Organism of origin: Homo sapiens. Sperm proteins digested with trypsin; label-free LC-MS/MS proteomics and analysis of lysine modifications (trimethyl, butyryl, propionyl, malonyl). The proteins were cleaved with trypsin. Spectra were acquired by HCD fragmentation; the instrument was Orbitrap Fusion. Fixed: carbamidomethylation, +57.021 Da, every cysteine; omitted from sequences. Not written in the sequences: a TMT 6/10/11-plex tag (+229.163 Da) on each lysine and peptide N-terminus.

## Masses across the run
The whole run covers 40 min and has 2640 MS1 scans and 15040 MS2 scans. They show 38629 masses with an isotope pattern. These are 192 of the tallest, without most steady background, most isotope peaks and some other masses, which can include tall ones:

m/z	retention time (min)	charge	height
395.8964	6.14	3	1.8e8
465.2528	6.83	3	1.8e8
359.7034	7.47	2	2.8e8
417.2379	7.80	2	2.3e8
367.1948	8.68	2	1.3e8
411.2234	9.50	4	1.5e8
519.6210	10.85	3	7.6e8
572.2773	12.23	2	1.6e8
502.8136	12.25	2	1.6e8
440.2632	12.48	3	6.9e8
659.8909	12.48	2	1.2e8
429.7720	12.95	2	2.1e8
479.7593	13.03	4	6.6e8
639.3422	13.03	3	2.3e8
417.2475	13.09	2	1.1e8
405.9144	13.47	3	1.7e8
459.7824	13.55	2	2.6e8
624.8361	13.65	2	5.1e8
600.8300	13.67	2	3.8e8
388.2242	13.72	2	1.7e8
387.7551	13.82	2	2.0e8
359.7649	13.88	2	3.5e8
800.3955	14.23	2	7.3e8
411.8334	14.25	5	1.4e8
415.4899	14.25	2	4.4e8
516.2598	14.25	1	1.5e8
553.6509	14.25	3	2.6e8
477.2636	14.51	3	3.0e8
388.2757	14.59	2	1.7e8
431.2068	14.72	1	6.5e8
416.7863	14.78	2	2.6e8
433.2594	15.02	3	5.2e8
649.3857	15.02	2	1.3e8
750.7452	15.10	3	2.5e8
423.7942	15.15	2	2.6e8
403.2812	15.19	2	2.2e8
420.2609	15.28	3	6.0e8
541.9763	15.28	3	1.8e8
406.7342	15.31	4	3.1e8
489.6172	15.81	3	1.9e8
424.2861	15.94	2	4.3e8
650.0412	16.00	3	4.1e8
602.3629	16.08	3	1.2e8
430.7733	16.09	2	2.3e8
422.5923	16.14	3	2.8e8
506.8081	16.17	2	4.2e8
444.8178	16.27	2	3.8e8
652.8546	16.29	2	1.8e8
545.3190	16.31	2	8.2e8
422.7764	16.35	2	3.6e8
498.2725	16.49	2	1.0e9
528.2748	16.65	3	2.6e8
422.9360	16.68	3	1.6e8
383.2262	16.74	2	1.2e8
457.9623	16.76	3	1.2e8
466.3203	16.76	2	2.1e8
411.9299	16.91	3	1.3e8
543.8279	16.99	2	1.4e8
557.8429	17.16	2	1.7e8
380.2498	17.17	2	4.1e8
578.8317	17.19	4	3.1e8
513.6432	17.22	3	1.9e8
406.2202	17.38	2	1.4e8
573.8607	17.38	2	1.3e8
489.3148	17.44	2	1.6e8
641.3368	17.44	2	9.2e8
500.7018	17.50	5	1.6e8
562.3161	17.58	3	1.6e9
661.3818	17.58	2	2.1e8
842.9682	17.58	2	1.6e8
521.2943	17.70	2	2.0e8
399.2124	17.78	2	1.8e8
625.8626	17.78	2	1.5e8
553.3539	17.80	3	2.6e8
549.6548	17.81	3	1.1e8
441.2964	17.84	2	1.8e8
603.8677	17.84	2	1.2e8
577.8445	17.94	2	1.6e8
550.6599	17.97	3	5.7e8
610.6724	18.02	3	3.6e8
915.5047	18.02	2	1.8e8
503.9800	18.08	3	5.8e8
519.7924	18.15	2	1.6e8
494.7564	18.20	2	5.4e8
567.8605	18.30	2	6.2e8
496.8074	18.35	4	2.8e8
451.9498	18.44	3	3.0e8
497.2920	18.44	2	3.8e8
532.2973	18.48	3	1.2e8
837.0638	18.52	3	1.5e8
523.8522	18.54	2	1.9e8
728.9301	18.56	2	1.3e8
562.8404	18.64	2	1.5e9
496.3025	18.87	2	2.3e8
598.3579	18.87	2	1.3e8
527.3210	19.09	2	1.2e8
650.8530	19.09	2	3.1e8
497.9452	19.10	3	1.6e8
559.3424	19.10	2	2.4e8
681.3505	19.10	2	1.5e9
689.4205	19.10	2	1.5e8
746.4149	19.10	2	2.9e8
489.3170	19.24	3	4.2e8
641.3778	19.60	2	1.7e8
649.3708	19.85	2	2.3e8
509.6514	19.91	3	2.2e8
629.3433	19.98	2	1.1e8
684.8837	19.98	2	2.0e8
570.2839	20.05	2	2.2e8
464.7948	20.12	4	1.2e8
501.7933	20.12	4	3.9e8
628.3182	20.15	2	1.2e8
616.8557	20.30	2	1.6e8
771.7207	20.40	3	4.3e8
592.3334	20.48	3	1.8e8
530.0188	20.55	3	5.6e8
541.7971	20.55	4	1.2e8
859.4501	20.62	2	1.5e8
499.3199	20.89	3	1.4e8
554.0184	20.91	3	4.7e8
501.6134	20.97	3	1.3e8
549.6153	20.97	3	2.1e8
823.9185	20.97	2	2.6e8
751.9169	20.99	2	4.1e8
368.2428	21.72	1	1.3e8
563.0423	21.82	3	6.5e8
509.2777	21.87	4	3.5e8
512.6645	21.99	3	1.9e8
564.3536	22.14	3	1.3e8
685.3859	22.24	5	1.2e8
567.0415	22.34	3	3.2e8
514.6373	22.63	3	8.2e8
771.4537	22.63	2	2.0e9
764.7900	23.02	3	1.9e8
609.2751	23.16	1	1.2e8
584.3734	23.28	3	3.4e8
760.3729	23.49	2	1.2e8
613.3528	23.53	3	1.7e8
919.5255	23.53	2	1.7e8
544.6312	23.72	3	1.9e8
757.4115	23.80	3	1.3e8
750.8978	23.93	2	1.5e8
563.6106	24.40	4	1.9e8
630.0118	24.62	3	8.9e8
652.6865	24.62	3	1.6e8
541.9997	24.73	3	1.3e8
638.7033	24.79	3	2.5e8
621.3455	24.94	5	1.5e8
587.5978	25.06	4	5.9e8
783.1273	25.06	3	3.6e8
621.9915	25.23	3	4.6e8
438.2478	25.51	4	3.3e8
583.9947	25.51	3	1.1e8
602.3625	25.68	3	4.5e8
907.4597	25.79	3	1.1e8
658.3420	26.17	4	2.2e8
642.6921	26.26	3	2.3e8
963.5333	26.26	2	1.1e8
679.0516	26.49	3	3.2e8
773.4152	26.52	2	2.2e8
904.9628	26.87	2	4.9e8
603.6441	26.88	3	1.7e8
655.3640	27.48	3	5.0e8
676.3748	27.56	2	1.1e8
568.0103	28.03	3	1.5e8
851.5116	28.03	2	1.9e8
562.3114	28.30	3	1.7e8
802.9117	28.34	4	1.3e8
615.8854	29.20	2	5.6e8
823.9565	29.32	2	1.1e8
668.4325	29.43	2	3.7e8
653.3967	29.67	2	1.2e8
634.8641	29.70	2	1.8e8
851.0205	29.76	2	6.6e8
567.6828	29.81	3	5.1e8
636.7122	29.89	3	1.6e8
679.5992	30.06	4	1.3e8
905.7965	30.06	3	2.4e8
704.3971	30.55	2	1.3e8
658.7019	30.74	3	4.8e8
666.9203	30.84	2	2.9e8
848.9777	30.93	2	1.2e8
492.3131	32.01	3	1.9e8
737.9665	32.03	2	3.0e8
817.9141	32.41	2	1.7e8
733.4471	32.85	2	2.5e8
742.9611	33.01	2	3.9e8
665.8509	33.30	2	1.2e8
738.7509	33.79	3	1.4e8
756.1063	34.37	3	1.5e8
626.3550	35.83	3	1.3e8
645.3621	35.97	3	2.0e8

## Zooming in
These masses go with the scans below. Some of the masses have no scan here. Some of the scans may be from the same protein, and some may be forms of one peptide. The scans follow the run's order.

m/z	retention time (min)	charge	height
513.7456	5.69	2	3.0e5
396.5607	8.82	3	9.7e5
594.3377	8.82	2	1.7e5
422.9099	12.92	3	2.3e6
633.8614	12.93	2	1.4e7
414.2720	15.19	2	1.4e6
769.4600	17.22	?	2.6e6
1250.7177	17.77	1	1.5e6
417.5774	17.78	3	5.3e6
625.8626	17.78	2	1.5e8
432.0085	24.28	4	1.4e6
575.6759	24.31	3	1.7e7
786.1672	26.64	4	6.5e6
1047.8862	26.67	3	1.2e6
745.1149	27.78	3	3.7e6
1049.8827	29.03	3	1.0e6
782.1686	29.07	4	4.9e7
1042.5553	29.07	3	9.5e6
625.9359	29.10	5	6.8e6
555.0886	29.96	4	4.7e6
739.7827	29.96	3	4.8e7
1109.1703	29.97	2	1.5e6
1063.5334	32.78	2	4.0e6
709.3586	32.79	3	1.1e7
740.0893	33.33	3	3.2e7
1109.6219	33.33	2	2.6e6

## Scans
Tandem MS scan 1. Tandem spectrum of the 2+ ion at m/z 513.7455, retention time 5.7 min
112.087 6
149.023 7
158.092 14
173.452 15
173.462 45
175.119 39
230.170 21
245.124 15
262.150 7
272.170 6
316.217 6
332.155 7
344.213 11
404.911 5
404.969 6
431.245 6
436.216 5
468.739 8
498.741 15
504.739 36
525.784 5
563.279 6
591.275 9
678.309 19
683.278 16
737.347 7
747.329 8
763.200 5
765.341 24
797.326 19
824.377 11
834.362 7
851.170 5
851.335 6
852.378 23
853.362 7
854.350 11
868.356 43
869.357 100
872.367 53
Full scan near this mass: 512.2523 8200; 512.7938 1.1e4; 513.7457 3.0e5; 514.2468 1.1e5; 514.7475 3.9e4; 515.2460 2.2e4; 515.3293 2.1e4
Fragment assignments: 175.119 (y1) | 504.739 (parent-18^2+) | 765.341 (b5) | 852.378 (b6) | 230.170 (intact tag) | 678.309 (b4) | 683.278 (y6) | 245.124 (y2-17) | 158.092 (y1-17) | 344.213 (b1) | 824.377 (a6) | 591.275 (b3) | 747.329 (b5-18) | 737.347 (a5) | 834.362 (b6-18) | 262.150 (y2) | 332.155 (y3-17) | 112.087 (immonium R-17) | 316.217 (a1) | 431.245 (b2) | 563.279 (a3) | 436.216 (y4)
Candidates, best first:
  NSCSSSR | 99%
Protein: Puromycin-sensitive aminopeptidase (NPEPPS, P55786) (or a close relative)

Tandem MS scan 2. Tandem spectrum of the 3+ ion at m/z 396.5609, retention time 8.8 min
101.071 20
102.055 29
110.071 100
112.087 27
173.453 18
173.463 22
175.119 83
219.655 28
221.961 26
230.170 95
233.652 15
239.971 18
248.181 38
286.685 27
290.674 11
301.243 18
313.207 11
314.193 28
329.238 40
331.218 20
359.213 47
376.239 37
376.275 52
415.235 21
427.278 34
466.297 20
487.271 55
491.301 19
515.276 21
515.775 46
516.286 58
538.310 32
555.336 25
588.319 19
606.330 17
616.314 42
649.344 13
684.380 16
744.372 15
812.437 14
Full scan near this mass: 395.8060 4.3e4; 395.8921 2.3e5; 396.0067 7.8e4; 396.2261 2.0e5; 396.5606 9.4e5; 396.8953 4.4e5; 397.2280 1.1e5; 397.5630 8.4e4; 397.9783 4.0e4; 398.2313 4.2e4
Fragment assignments: 230.170 (intact tag) | 175.119 (y1) | 487.271 (b2) | 359.213 (b1) | 616.314 (b3) | 427.278 (y3-17) | 102.055 (immonium E) | 314.193 (y2-17) | 286.685 (y4^2+) | 112.087 (immonium R-17) | 555.336 (y4-17) | 415.235 (y6^2+) | 331.218 (y2) | 101.071 (immonium Q) | 588.319 (a3) | 684.380 (y5-17) | 744.372 (b4) | 812.437 (y6-17) | 313.207 (y2-18)
Candidates, best first:
  EQEQLRR | 98%
Protein: A-kinase anchor protein 13 (AKAP13, Q12802) (or a close relative)

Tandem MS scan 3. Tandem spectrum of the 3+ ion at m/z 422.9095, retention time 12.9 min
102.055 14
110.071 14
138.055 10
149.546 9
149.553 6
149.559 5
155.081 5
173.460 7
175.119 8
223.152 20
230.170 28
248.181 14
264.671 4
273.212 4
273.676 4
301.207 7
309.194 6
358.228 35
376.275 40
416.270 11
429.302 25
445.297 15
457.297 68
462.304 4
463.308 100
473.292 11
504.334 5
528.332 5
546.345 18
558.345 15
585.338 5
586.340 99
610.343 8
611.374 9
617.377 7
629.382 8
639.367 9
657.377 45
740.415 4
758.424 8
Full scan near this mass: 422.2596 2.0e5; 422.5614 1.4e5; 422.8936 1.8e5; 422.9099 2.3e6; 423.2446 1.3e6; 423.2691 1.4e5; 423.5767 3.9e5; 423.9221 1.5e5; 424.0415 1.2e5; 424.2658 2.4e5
Fragment assignments: 463.308 (y2) | 586.340 (b4) | 457.297 (b3) | 657.377 (b5) | 376.275 (y1) | 358.228 (b2) | 230.170 (intact tag) | 429.302 (a3) | 223.152 (y2-18^2+) | 546.345 (y3-64) | 558.345 (a4) | 445.297 (y2-18) | 102.055 (immonium E) | 639.367 (b5-18) | 629.382 (a5) | 610.343 (y3) | 617.377 (y4-64) | 301.207 (b1) | 273.212 (a1) | 740.415 (b6-64)
Candidates, best first:
  AGVEAM[+15.9949]SK | 99%
Protein: 2,4-dienoyl-CoA reductase [(3E)-enoyl-CoA-producing], mitochondrial (DECR1, Q16698)

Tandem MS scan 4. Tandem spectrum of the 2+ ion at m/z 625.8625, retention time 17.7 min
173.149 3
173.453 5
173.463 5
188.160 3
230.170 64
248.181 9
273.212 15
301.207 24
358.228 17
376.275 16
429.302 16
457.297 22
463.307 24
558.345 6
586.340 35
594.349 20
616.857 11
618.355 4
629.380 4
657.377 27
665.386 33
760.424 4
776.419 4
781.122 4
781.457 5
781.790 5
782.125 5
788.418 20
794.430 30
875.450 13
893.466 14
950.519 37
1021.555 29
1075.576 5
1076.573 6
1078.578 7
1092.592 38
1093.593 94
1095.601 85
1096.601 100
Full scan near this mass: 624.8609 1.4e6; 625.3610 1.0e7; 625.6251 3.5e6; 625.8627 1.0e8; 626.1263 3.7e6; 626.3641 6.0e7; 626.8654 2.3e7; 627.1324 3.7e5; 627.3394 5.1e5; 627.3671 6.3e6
Against scan 3, this peptide measures about 16.00 Da lighter. The peaks in common include scan 3's b1, b2, b3, b4, b5, y1 and y2. Shifted by that mass: that scan's y3 to 594.349.
Fragment assignments: 230.170 (intact tag) | 950.519 (y7) | 586.340 (b4) | 665.386 (y4) | 794.430 (y5) | 657.377 (b5) | 301.207 (b1) | 463.307 (y2) | 457.297 (b3) | 594.349 (y3) | 788.418 (b6) | 358.228 (b2) | 376.275 (y1) | 429.302 (a3) | 273.212 (a1) | 875.450 (b7) | 616.857 (parent-18^2+) | 558.345 (a4) | 760.424 (a6) | 629.380 (a5) | 776.419 (y5-18)
Candidates, best first:
  AGVEAMSK | 99%
Protein: 2,4-dienoyl-CoA reductase [(3E)-enoyl-CoA-producing], mitochondrial (DECR1, Q16698)

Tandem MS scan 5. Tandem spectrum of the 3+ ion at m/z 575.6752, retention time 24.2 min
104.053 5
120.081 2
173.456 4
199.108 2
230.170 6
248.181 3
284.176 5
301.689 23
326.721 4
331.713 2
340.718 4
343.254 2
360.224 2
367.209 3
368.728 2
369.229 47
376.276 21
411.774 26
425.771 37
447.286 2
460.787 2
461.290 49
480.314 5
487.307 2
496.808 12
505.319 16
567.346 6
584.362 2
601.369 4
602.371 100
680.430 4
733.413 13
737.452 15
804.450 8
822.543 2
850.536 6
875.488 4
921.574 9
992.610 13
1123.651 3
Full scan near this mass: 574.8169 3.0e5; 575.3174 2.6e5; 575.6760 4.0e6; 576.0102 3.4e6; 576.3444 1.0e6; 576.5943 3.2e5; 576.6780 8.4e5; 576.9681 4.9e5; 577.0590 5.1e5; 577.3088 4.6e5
Fragment assignments: 602.371 (y3) | 461.290 (b7^2+) | 369.229 (b5^2+) | 425.771 (b6^2+) | 301.689 (y3^2+) | 376.276 (y1) | 505.319 (y2) | 737.452 (b5) | 733.413 (y4) | 992.610 (b8) | 496.808 (b8^2+) | 921.574 (b7) | 804.450 (y5) | 850.536 (b6) | 230.170 (intact tag) | 567.346 (b3) | 480.314 (b2) | 284.176 (b3^2+) | 104.053 (immonium M) | 680.430 (b4) | 875.488 (y6) | 340.718 (b4^2+) | 1123.651 (b9) | 367.209 (y4^2+) | 360.224 (b5-18^2+) | 822.543 (a6) | 331.713 (b4-18^2+) | 487.307 (y2-18) | 584.362 (y3-18) | 343.254 (b1)
Candidates, best first:
  LHSLGLAAMPEK | 99%
Protein: Puromycin-sensitive aminopeptidase (NPEPPS, P55786) (or a close relative)

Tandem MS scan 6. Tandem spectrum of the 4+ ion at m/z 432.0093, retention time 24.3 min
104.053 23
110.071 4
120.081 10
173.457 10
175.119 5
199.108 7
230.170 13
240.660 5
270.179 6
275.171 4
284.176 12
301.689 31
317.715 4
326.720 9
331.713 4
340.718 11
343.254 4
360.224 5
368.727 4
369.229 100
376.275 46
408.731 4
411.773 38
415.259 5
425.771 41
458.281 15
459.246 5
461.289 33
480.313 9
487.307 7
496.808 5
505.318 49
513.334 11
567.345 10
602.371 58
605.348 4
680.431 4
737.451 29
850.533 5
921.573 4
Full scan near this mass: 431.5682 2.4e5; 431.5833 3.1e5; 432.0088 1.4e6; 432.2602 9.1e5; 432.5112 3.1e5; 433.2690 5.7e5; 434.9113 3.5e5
The same neutral mass as scan 5, at another charge and at about the same time. Recurring here: scan 5's b6^2+, b7, b7^2+, b8^2+, y1, y2, y3 and y3^2+.
Fragment assignments: 369.229 (b5^2+) | 602.371 (y3) | 505.318 (y2) | 376.275 (y1) | 425.771 (b6^2+) | 461.289 (b7^2+) | 301.689 (y3^2+) | 737.451 (b5) | 104.053 (immonium M) | 230.170 (intact tag) | 284.176 (b3^2+) | 340.718 (b4^2+) | 567.345 (b3) | 480.313 (b2) | 487.307 (y2-18) | 496.808 (b8^2+) | 240.660 (b2^2+) | 850.533 (b6) | 360.224 (b5-18^2+) | 680.431 (b4) | 275.171 (b3-18^2+) | 110.071 (immonium H) | 921.573 (b7) | 331.713 (b4-18^2+) | 343.254 (b1)
Candidates, best first:
  LHSLGLAAMPEK | 99%
Protein: Puromycin-sensitive aminopeptidase (NPEPPS, P55786) (or a close relative)

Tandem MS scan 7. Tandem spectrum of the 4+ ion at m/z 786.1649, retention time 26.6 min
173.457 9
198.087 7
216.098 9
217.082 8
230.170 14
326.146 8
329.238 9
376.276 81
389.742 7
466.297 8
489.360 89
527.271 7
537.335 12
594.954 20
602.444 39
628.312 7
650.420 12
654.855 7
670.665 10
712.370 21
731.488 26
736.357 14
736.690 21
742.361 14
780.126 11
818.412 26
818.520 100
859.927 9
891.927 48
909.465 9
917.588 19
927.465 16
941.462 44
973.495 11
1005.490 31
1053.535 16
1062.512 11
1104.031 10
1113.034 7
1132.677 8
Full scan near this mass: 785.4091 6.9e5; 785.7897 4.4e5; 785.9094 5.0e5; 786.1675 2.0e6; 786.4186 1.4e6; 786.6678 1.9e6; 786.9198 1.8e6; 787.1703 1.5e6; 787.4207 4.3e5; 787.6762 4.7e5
Fragment assignments: 818.520 (y5) | 489.360 (y2) | 376.276 (y1) | 891.927 (b13^2+) | 941.462 (b14^2+) | 602.444 (y3) | 1005.490 (b15^2+) | 731.488 (y4) | 818.412 (b12^2+) | 712.370 (b10^2+) | 594.954 (b13^3+) | 917.588 (y6) | 1053.535 (b7) | 230.170 (intact tag) | 742.361 (b17^3+) | 650.420 (b4) | 537.335 (b3) | 1062.512 (b16^2+) | 1104.031 (b17-18^2+) | 670.665 (b15^3+) | 216.098 (int NT) | 329.238 (b1) | 466.297 (b2) | 217.082 (int SE) | 1132.677 (y8) | 654.855 (b9^2+) | 1113.034 (b17^2+) | 527.271 (b7^2+) | 389.742 (b5^2+) | 198.087 (int NT-18)
Candidates, best first:
  VHAIQCDVRDPDM[+15.9949]VQNTVSELIK | 99%
Protein: 2,4-dienoyl-CoA reductase [(3E)-enoyl-CoA-producing], mitochondrial (DECR1, Q16698)

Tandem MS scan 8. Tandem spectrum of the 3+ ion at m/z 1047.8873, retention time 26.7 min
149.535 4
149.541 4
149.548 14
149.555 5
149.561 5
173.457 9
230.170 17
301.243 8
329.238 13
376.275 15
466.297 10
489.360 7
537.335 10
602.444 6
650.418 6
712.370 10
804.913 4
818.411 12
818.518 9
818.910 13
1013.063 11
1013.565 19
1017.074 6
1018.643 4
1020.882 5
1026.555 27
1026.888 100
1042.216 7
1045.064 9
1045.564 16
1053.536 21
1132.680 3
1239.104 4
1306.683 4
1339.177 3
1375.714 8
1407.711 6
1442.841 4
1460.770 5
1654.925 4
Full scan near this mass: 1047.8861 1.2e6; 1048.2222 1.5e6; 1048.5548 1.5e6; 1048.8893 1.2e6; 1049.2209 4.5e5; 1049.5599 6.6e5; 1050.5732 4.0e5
The same neutral mass as scan 7, in a different charge state and at about the same time. The peaks in common include that scan's b7, b10^2+, b12^2+, y1, y2, y3, y5 and y8.
Fragment assignments: 1026.555 (parent-64^3+) | 1053.536 (b7) | 1013.565 (y16-64^2+ M+1) | 230.170 (intact tag) | 1045.564 (y16^2+ M+1) | 376.275 (y1) | 818.910 (b12^2+ M+1) | 329.238 (b1) | 818.411 (b12^2+) | 1013.063 (y16-64^2+) | 537.335 (b3) | 712.370 (b10^2+) | 466.297 (b2) | 818.518 (y5) | 1045.064 (y16^2+) | 301.243 (a1) | 1042.216 (parent-17^3+) | 489.360 (y2) | 602.444 (y3) | 650.418 (b4) | 1442.841 (y11-64) | 1654.925 (y13-64) | 1018.643 (y7) | 1132.680 (y8)
Candidates, best first:
  VHAIQCDVRDPDM[+15.9949]VQNTVSELIK | 99%
Protein: 2,4-dienoyl-CoA reductase [(3E)-enoyl-CoA-producing], mitochondrial (DECR1, Q16698)

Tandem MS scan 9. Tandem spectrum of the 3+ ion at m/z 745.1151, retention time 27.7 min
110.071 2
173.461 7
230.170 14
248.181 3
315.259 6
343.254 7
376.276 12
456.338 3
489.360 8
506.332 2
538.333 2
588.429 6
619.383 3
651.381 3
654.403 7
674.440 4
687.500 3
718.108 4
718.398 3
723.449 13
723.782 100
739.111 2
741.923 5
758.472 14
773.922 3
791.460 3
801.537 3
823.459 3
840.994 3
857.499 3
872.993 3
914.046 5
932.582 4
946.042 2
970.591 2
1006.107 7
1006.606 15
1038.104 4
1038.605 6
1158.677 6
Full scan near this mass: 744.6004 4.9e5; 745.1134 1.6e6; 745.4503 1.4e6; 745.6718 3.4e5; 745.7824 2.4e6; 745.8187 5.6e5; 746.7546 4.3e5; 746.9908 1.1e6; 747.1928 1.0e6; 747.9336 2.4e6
Fragment assignments: 723.782 (parent-64^3+) | 230.170 (intact tag) | 758.472 (y9^2+) | 376.276 (y1) | 489.360 (y2) | 654.403 (b4-64) | 343.254 (b1) | 315.259 (a1) | 588.429 (y3) | 1158.677 (y8) | 914.046 (y12-64^2+) | 932.582 (y6) | 456.338 (b2) | 718.398 (b4) | 823.459 (b10^2+) | 687.500 (y4) | 651.381 (b7^2+) | 773.922 (b9^2+) | 872.993 (b11^2+) | 801.537 (y5) | 739.111 (parent-18^3+) | 946.042 (y12^2+) | 538.333 (b5^2+)
Candidates, best first:
  ILM[+15.9949]DKPEMNVVLK | 99%
Protein: Puromycin-sensitive aminopeptidase (NPEPPS, P55786)

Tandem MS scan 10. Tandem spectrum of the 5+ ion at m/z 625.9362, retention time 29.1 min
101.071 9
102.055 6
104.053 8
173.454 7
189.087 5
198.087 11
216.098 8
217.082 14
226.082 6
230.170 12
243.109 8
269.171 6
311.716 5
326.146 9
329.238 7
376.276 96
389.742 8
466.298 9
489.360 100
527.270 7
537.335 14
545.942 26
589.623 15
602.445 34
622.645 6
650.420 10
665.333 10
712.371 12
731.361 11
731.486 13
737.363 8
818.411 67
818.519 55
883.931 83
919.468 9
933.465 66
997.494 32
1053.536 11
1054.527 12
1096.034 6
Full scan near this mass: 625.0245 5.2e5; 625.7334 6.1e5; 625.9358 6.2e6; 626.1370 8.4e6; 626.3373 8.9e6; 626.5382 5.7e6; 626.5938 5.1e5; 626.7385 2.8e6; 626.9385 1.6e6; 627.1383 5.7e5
Compared with scan 7, the neutral mass is about 15.99 Da lighter. Recurring here: that scan's b7^2+, b10^2+, b12^2+, y1, y2, y3, y4 and y5. Moved by the same mass, divided by the ion's charge: that scan's b13^2+ to 883.931, b13^3+ to 589.623, b14^2+ to 933.465, b15^2+ to 997.494, b15^3+ to 665.333.
Fragment assignments: 489.360 (y2) | 376.276 (y1) | 883.931 (b13^2+) | 818.411 (b12^2+) | 933.465 (b14^2+) | 818.519 (y5) | 602.445 (y3) | 997.494 (b15^2+) | 545.942 (b12^3+) | 589.623 (b13^3+) | 217.082 (int SE) | 537.335 (b3) | 731.486 (y4) | 230.170 (intact tag) | 712.371 (b10^2+) | 1053.536 (b7) | 198.087 (int NT-18) | 665.333 (b15^3+) | 650.420 (b4) | 101.071 (immonium Q) | 466.298 (b2) | 104.053 (immonium M) | 216.098 (int NT) | 243.109 (int QN) | 389.742 (b5^2+) | 527.270 (b7^2+) | 329.238 (b1) | 269.171 (b3^2+) | 622.645 (b14^3+) | 1096.034 (b17-18^2+) | 102.055 (immonium E) | 189.087 (int SE-28)
Candidates, best first:
  VHAIQCDVRDPDMVQNTVSELIK | 99%
Protein: 2,4-dienoyl-CoA reductase [(3E)-enoyl-CoA-producing], mitochondrial (DECR1, Q16698)

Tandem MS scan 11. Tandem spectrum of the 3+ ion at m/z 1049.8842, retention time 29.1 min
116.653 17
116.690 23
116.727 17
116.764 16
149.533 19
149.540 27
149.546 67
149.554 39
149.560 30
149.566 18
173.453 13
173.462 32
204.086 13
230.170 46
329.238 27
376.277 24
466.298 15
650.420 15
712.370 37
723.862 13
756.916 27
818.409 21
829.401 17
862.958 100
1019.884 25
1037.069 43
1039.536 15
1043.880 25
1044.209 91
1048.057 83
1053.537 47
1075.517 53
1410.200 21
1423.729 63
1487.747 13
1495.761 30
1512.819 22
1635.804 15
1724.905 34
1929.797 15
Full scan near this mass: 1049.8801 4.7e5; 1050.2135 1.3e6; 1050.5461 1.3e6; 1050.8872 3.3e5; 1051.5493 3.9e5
Fragment assignments: 862.958 (y13^2+) | 1044.209 (parent-17^3+) | 1048.057 (y16^2+) | 1423.729 (b10) | 1053.537 (b7) | 230.170 (intact tag) | 712.370 (b10^2+) | 1724.905 (y13) | 756.916 (y11^2+) | 329.238 (b1) | 1043.880 (parent-18^3+) | 376.277 (y1) | 1512.819 (y11) | 1410.200 (y22^2+) | 818.409 (b12^2+) | 1635.804 (b12) | 466.298 (b2) | 1039.536 (y16-17^2+) | 650.420 (b4)
Candidates, best first:
  VHAIQCDVRDPDMVQNTVSELIK plus a sodium ion in place of a proton (+21.982 Da), site not determined | 40%
  something unlisted | 60%
Protein: 2,4-dienoyl-CoA reductase [(3E)-enoyl-CoA-producing], mitochondrial (DECR1, Q16698), if the peptide is right

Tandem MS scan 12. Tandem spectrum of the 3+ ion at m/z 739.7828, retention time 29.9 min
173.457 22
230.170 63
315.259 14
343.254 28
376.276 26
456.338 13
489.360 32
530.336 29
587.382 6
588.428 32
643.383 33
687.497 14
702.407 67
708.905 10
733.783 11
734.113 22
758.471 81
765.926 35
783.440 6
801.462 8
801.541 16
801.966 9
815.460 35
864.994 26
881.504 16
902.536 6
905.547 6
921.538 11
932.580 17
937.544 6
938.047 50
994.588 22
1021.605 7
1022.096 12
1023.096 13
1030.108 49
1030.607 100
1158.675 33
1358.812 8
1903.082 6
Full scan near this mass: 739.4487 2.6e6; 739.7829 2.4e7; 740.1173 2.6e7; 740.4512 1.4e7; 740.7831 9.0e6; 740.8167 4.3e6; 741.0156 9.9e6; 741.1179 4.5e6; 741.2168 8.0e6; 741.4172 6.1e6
Compared with scan 9, the neutral mass is about 16.00 Da lighter. The peaks in common include that scan's y1, y2, y3, y4, y5, y6, y8 and y9^2+. Moved by the same mass, divided by the ion's charge: scan 9's b4 to 702.407, b5^2+ to 530.336, b7^2+ to 643.383, b9^2+ to 765.926, b10^2+ to 815.460.
Fragment assignments: 758.471 (y9^2+) | 702.407 (b4) | 230.170 (intact tag) | 938.047 (y12^2+) | 765.926 (b9^2+) | 815.460 (b10^2+) | 643.383 (b7^2+) | 1158.675 (y8) | 588.428 (y3) | 489.360 (y2) | 530.336 (b5^2+) | 343.254 (b1) | 376.276 (y1) | 864.994 (b11^2+) | 734.113 (parent-17^3+) | 932.580 (y6) | 881.504 (y11^2+) | 801.541 (y5) | 687.497 (y4) | 315.259 (a1) | 456.338 (b2) | 733.783 (parent-18^3+) | 921.538 (b12^2+) | 708.905 (b8^2+) | 587.382 (b3)
Candidates, best first:
  ILMDKPEMNVVLK | 99%
Protein: Puromycin-sensitive aminopeptidase (NPEPPS, P55786)

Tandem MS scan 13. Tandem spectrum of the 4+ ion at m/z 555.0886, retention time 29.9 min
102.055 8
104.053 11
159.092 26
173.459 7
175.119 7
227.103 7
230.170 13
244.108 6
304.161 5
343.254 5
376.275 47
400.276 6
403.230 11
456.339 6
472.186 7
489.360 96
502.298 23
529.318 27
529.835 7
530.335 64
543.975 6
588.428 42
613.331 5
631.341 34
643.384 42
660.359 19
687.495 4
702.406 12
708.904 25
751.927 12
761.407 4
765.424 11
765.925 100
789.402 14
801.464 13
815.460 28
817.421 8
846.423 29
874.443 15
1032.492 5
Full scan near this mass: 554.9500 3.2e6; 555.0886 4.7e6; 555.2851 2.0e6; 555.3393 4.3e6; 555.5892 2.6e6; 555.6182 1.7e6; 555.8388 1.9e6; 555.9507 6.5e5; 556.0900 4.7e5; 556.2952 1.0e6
Same neutral mass as scan 12, in a different charge state and at about the same time. Shared peaks include that scan's b7^2+, b8^2+, b9^2+, b10^2+, y1, y2, y3 and y4.
Fragment assignments: 765.925 (b9^2+) | 489.360 (y2) | 530.335 (b5^2+) | 376.275 (y1) | 588.428 (y3) | 643.384 (b7^2+) | 815.460 (b10^2+) | 708.904 (b8^2+) | 230.170 (intact tag) | 702.406 (b4) | 104.053 (immonium M) | 102.055 (immonium E) | 472.186 (int PEMN) | 227.103 (int PE) | 456.339 (b2) | 343.254 (b1) | 687.495 (y4)
Candidates, best first:
  ILMDKPEMNVVLK | 99%
Protein: Puromycin-sensitive aminopeptidase (NPEPPS, P55786)

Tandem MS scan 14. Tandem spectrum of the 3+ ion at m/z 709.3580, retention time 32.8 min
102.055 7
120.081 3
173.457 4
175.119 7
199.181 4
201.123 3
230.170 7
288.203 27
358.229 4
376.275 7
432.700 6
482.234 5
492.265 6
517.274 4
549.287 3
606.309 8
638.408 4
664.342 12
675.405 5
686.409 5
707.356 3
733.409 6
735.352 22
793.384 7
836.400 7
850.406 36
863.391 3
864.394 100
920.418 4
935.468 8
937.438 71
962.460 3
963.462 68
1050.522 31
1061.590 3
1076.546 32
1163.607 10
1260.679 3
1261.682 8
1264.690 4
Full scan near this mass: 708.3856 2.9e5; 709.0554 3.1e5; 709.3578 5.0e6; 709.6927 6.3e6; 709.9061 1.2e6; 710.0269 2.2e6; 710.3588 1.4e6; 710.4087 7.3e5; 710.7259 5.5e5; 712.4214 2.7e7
Fragment assignments: 864.394 (b6) | 937.438 (y8) | 963.462 (b7) | 850.406 (y7) | 1076.546 (b8) | 1050.522 (y9) | 288.203 (y2) | 735.352 (b5) | 664.342 (y5) | 1163.607 (y10) | 606.309 (b4) | 935.468 (a7) | 230.170 (intact tag) | 793.384 (y6) | 175.119 (y1) | 102.055 (immonium E) | 836.400 (a6) | 492.265 (b2) | 517.274 (y4) | 920.418 (y8-17) | 549.287 (b3) | 201.123 (int IS) | 120.081 (immonium F) | 707.356 (a5)
Candidates, best first:
  FDGGEEVLISGEFNDLR | 99%
Protein: 2,4-dienoyl-CoA reductase [(3E)-enoyl-CoA-producing], mitochondrial (DECR1, Q16698)

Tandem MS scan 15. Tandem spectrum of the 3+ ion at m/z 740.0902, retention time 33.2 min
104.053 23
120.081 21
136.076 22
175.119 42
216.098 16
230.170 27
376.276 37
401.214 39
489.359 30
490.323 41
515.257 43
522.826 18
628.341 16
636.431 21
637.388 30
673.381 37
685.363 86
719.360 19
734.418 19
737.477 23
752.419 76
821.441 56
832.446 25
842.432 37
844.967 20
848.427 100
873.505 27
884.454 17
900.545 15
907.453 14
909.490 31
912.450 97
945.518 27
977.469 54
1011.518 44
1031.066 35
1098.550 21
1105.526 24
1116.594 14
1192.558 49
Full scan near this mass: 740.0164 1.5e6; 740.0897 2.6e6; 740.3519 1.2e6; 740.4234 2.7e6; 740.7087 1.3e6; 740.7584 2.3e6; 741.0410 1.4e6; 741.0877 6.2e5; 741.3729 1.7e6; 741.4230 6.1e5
Fragment assignments: 175.119 (y1) | 673.381 (b7^2+) | 909.490 (b11^2+) | 230.170 (intact tag) | 945.518 (y13^2+) | 873.505 (y7) | 844.967 (b10^2+) | 734.418 (parent-17^3+) | 522.826 (b5^2+)
Candidates, best first:
  VTKEQWDTIEELIR | 90%
Protein: 2,4-dienoyl-CoA reductase [(3E)-enoyl-CoA-producing], mitochondrial (DECR1, Q16698)

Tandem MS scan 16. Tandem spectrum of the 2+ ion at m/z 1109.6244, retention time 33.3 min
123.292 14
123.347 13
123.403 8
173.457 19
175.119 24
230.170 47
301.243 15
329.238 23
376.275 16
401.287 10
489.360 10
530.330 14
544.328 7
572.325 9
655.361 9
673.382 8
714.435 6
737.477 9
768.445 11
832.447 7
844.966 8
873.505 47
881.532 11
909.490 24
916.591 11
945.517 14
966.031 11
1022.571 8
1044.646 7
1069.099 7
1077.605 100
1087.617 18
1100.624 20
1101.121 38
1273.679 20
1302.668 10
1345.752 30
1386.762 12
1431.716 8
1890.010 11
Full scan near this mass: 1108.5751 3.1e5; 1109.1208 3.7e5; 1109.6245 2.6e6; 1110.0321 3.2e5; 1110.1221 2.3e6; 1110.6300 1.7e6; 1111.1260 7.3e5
Same neutral mass as scan 15, in a different charge state and at about the same time. Shared peaks include that scan's b7^2+, b10^2+, b11^2+, y1, y7 and y13^2+.
Fragment assignments: 873.505 (y7) | 230.170 (intact tag) | 1101.121 (parent-17^2+) | 1345.752 (b7) | 175.119 (y1) | 909.490 (b11^2+) | 329.238 (b1) | 1100.624 (parent-18^2+) | 301.243 (a1) | 945.517 (y13^2+) | 530.330 (y4) | 1890.010 (y13) | 916.591 (b4) | 966.031 (b12^2+) | 1302.668 (y10) | 401.287 (y3) | 1022.571 (b13^2+) | 844.966 (b10^2+) | 673.382 (b7^2+) | 1431.716 (y11) | 1044.646 (b5)
Candidates, best first:
  VTKEQWDTIEELIR | 99%
Protein: 2,4-dienoyl-CoA reductase [(3E)-enoyl-CoA-producing], mitochondrial (DECR1, Q16698)

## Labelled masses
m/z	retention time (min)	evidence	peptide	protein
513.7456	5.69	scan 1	NSCSSSR	NPEPPS (or a close relative)
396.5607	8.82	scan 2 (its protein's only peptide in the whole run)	EQEQLRR	AKAP13 (or a close relative) (rests on one peptide)
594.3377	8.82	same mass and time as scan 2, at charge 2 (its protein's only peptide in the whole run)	EQEQLRR	AKAP13 (or a close relative) (rests on one peptide)
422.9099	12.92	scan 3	AGVEAM[+15.9949]SK	DECR1
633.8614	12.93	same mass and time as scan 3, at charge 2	AGVEAM[+15.9949]SK	DECR1
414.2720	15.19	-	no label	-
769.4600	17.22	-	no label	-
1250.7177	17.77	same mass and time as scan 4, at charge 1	AGVEAMSK	DECR1
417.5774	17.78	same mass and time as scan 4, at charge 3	AGVEAMSK	DECR1
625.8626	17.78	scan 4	AGVEAMSK	DECR1
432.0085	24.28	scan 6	LHSLGLAAMPEK	NPEPPS (or a close relative)
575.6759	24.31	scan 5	LHSLGLAAMPEK	NPEPPS (or a close relative)
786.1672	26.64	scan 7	VHAIQCDVRDPDM[+15.9949]VQNTVSELIK	DECR1
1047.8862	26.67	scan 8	VHAIQCDVRDPDM[+15.9949]VQNTVSELIK	DECR1
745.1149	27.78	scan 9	ILM[+15.9949]DKPEMNVVLK	NPEPPS
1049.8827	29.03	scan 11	VHAIQCDVRDPDMVQNTVSELIK plus a sodium ion in place of a proton (+21.982 Da), site not determined (only a guess)	DECR1, if the peptide is right
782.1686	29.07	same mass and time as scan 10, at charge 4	VHAIQCDVRDPDMVQNTVSELIK	DECR1
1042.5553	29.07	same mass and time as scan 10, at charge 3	VHAIQCDVRDPDMVQNTVSELIK	DECR1
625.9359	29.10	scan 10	VHAIQCDVRDPDMVQNTVSELIK	DECR1
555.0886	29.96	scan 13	ILMDKPEMNVVLK	NPEPPS
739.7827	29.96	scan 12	ILMDKPEMNVVLK	NPEPPS
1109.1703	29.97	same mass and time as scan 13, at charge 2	ILMDKPEMNVVLK	NPEPPS
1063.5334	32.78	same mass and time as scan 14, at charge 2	FDGGEEVLISGEFNDLR	DECR1
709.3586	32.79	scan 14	FDGGEEVLISGEFNDLR	DECR1
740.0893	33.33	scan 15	VTKEQWDTIEELIR	DECR1
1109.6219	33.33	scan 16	VTKEQWDTIEELIR	DECR1

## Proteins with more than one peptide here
- Scans 1, 5, 6, 9, 12 and 13: 3 peptides of Puromycin-sensitive aminopeptidase (NPEPPS, P55786). These scans cover residues 37-48, 337-343 and 559-571 of its 919 residues. 2 of the peptides could also come from a close relative.
- Scans 3, 4, 7, 8, 10, 14, 15 and 16: 4 peptides of 2,4-dienoyl-CoA reductase [(3E)-enoyl-CoA-producing], mitochondrial (DECR1, Q16698). These scans cover residues 111-133, 215-222, 299-315 and 317-330 of its 335 residues. Scan 11 may belong here too.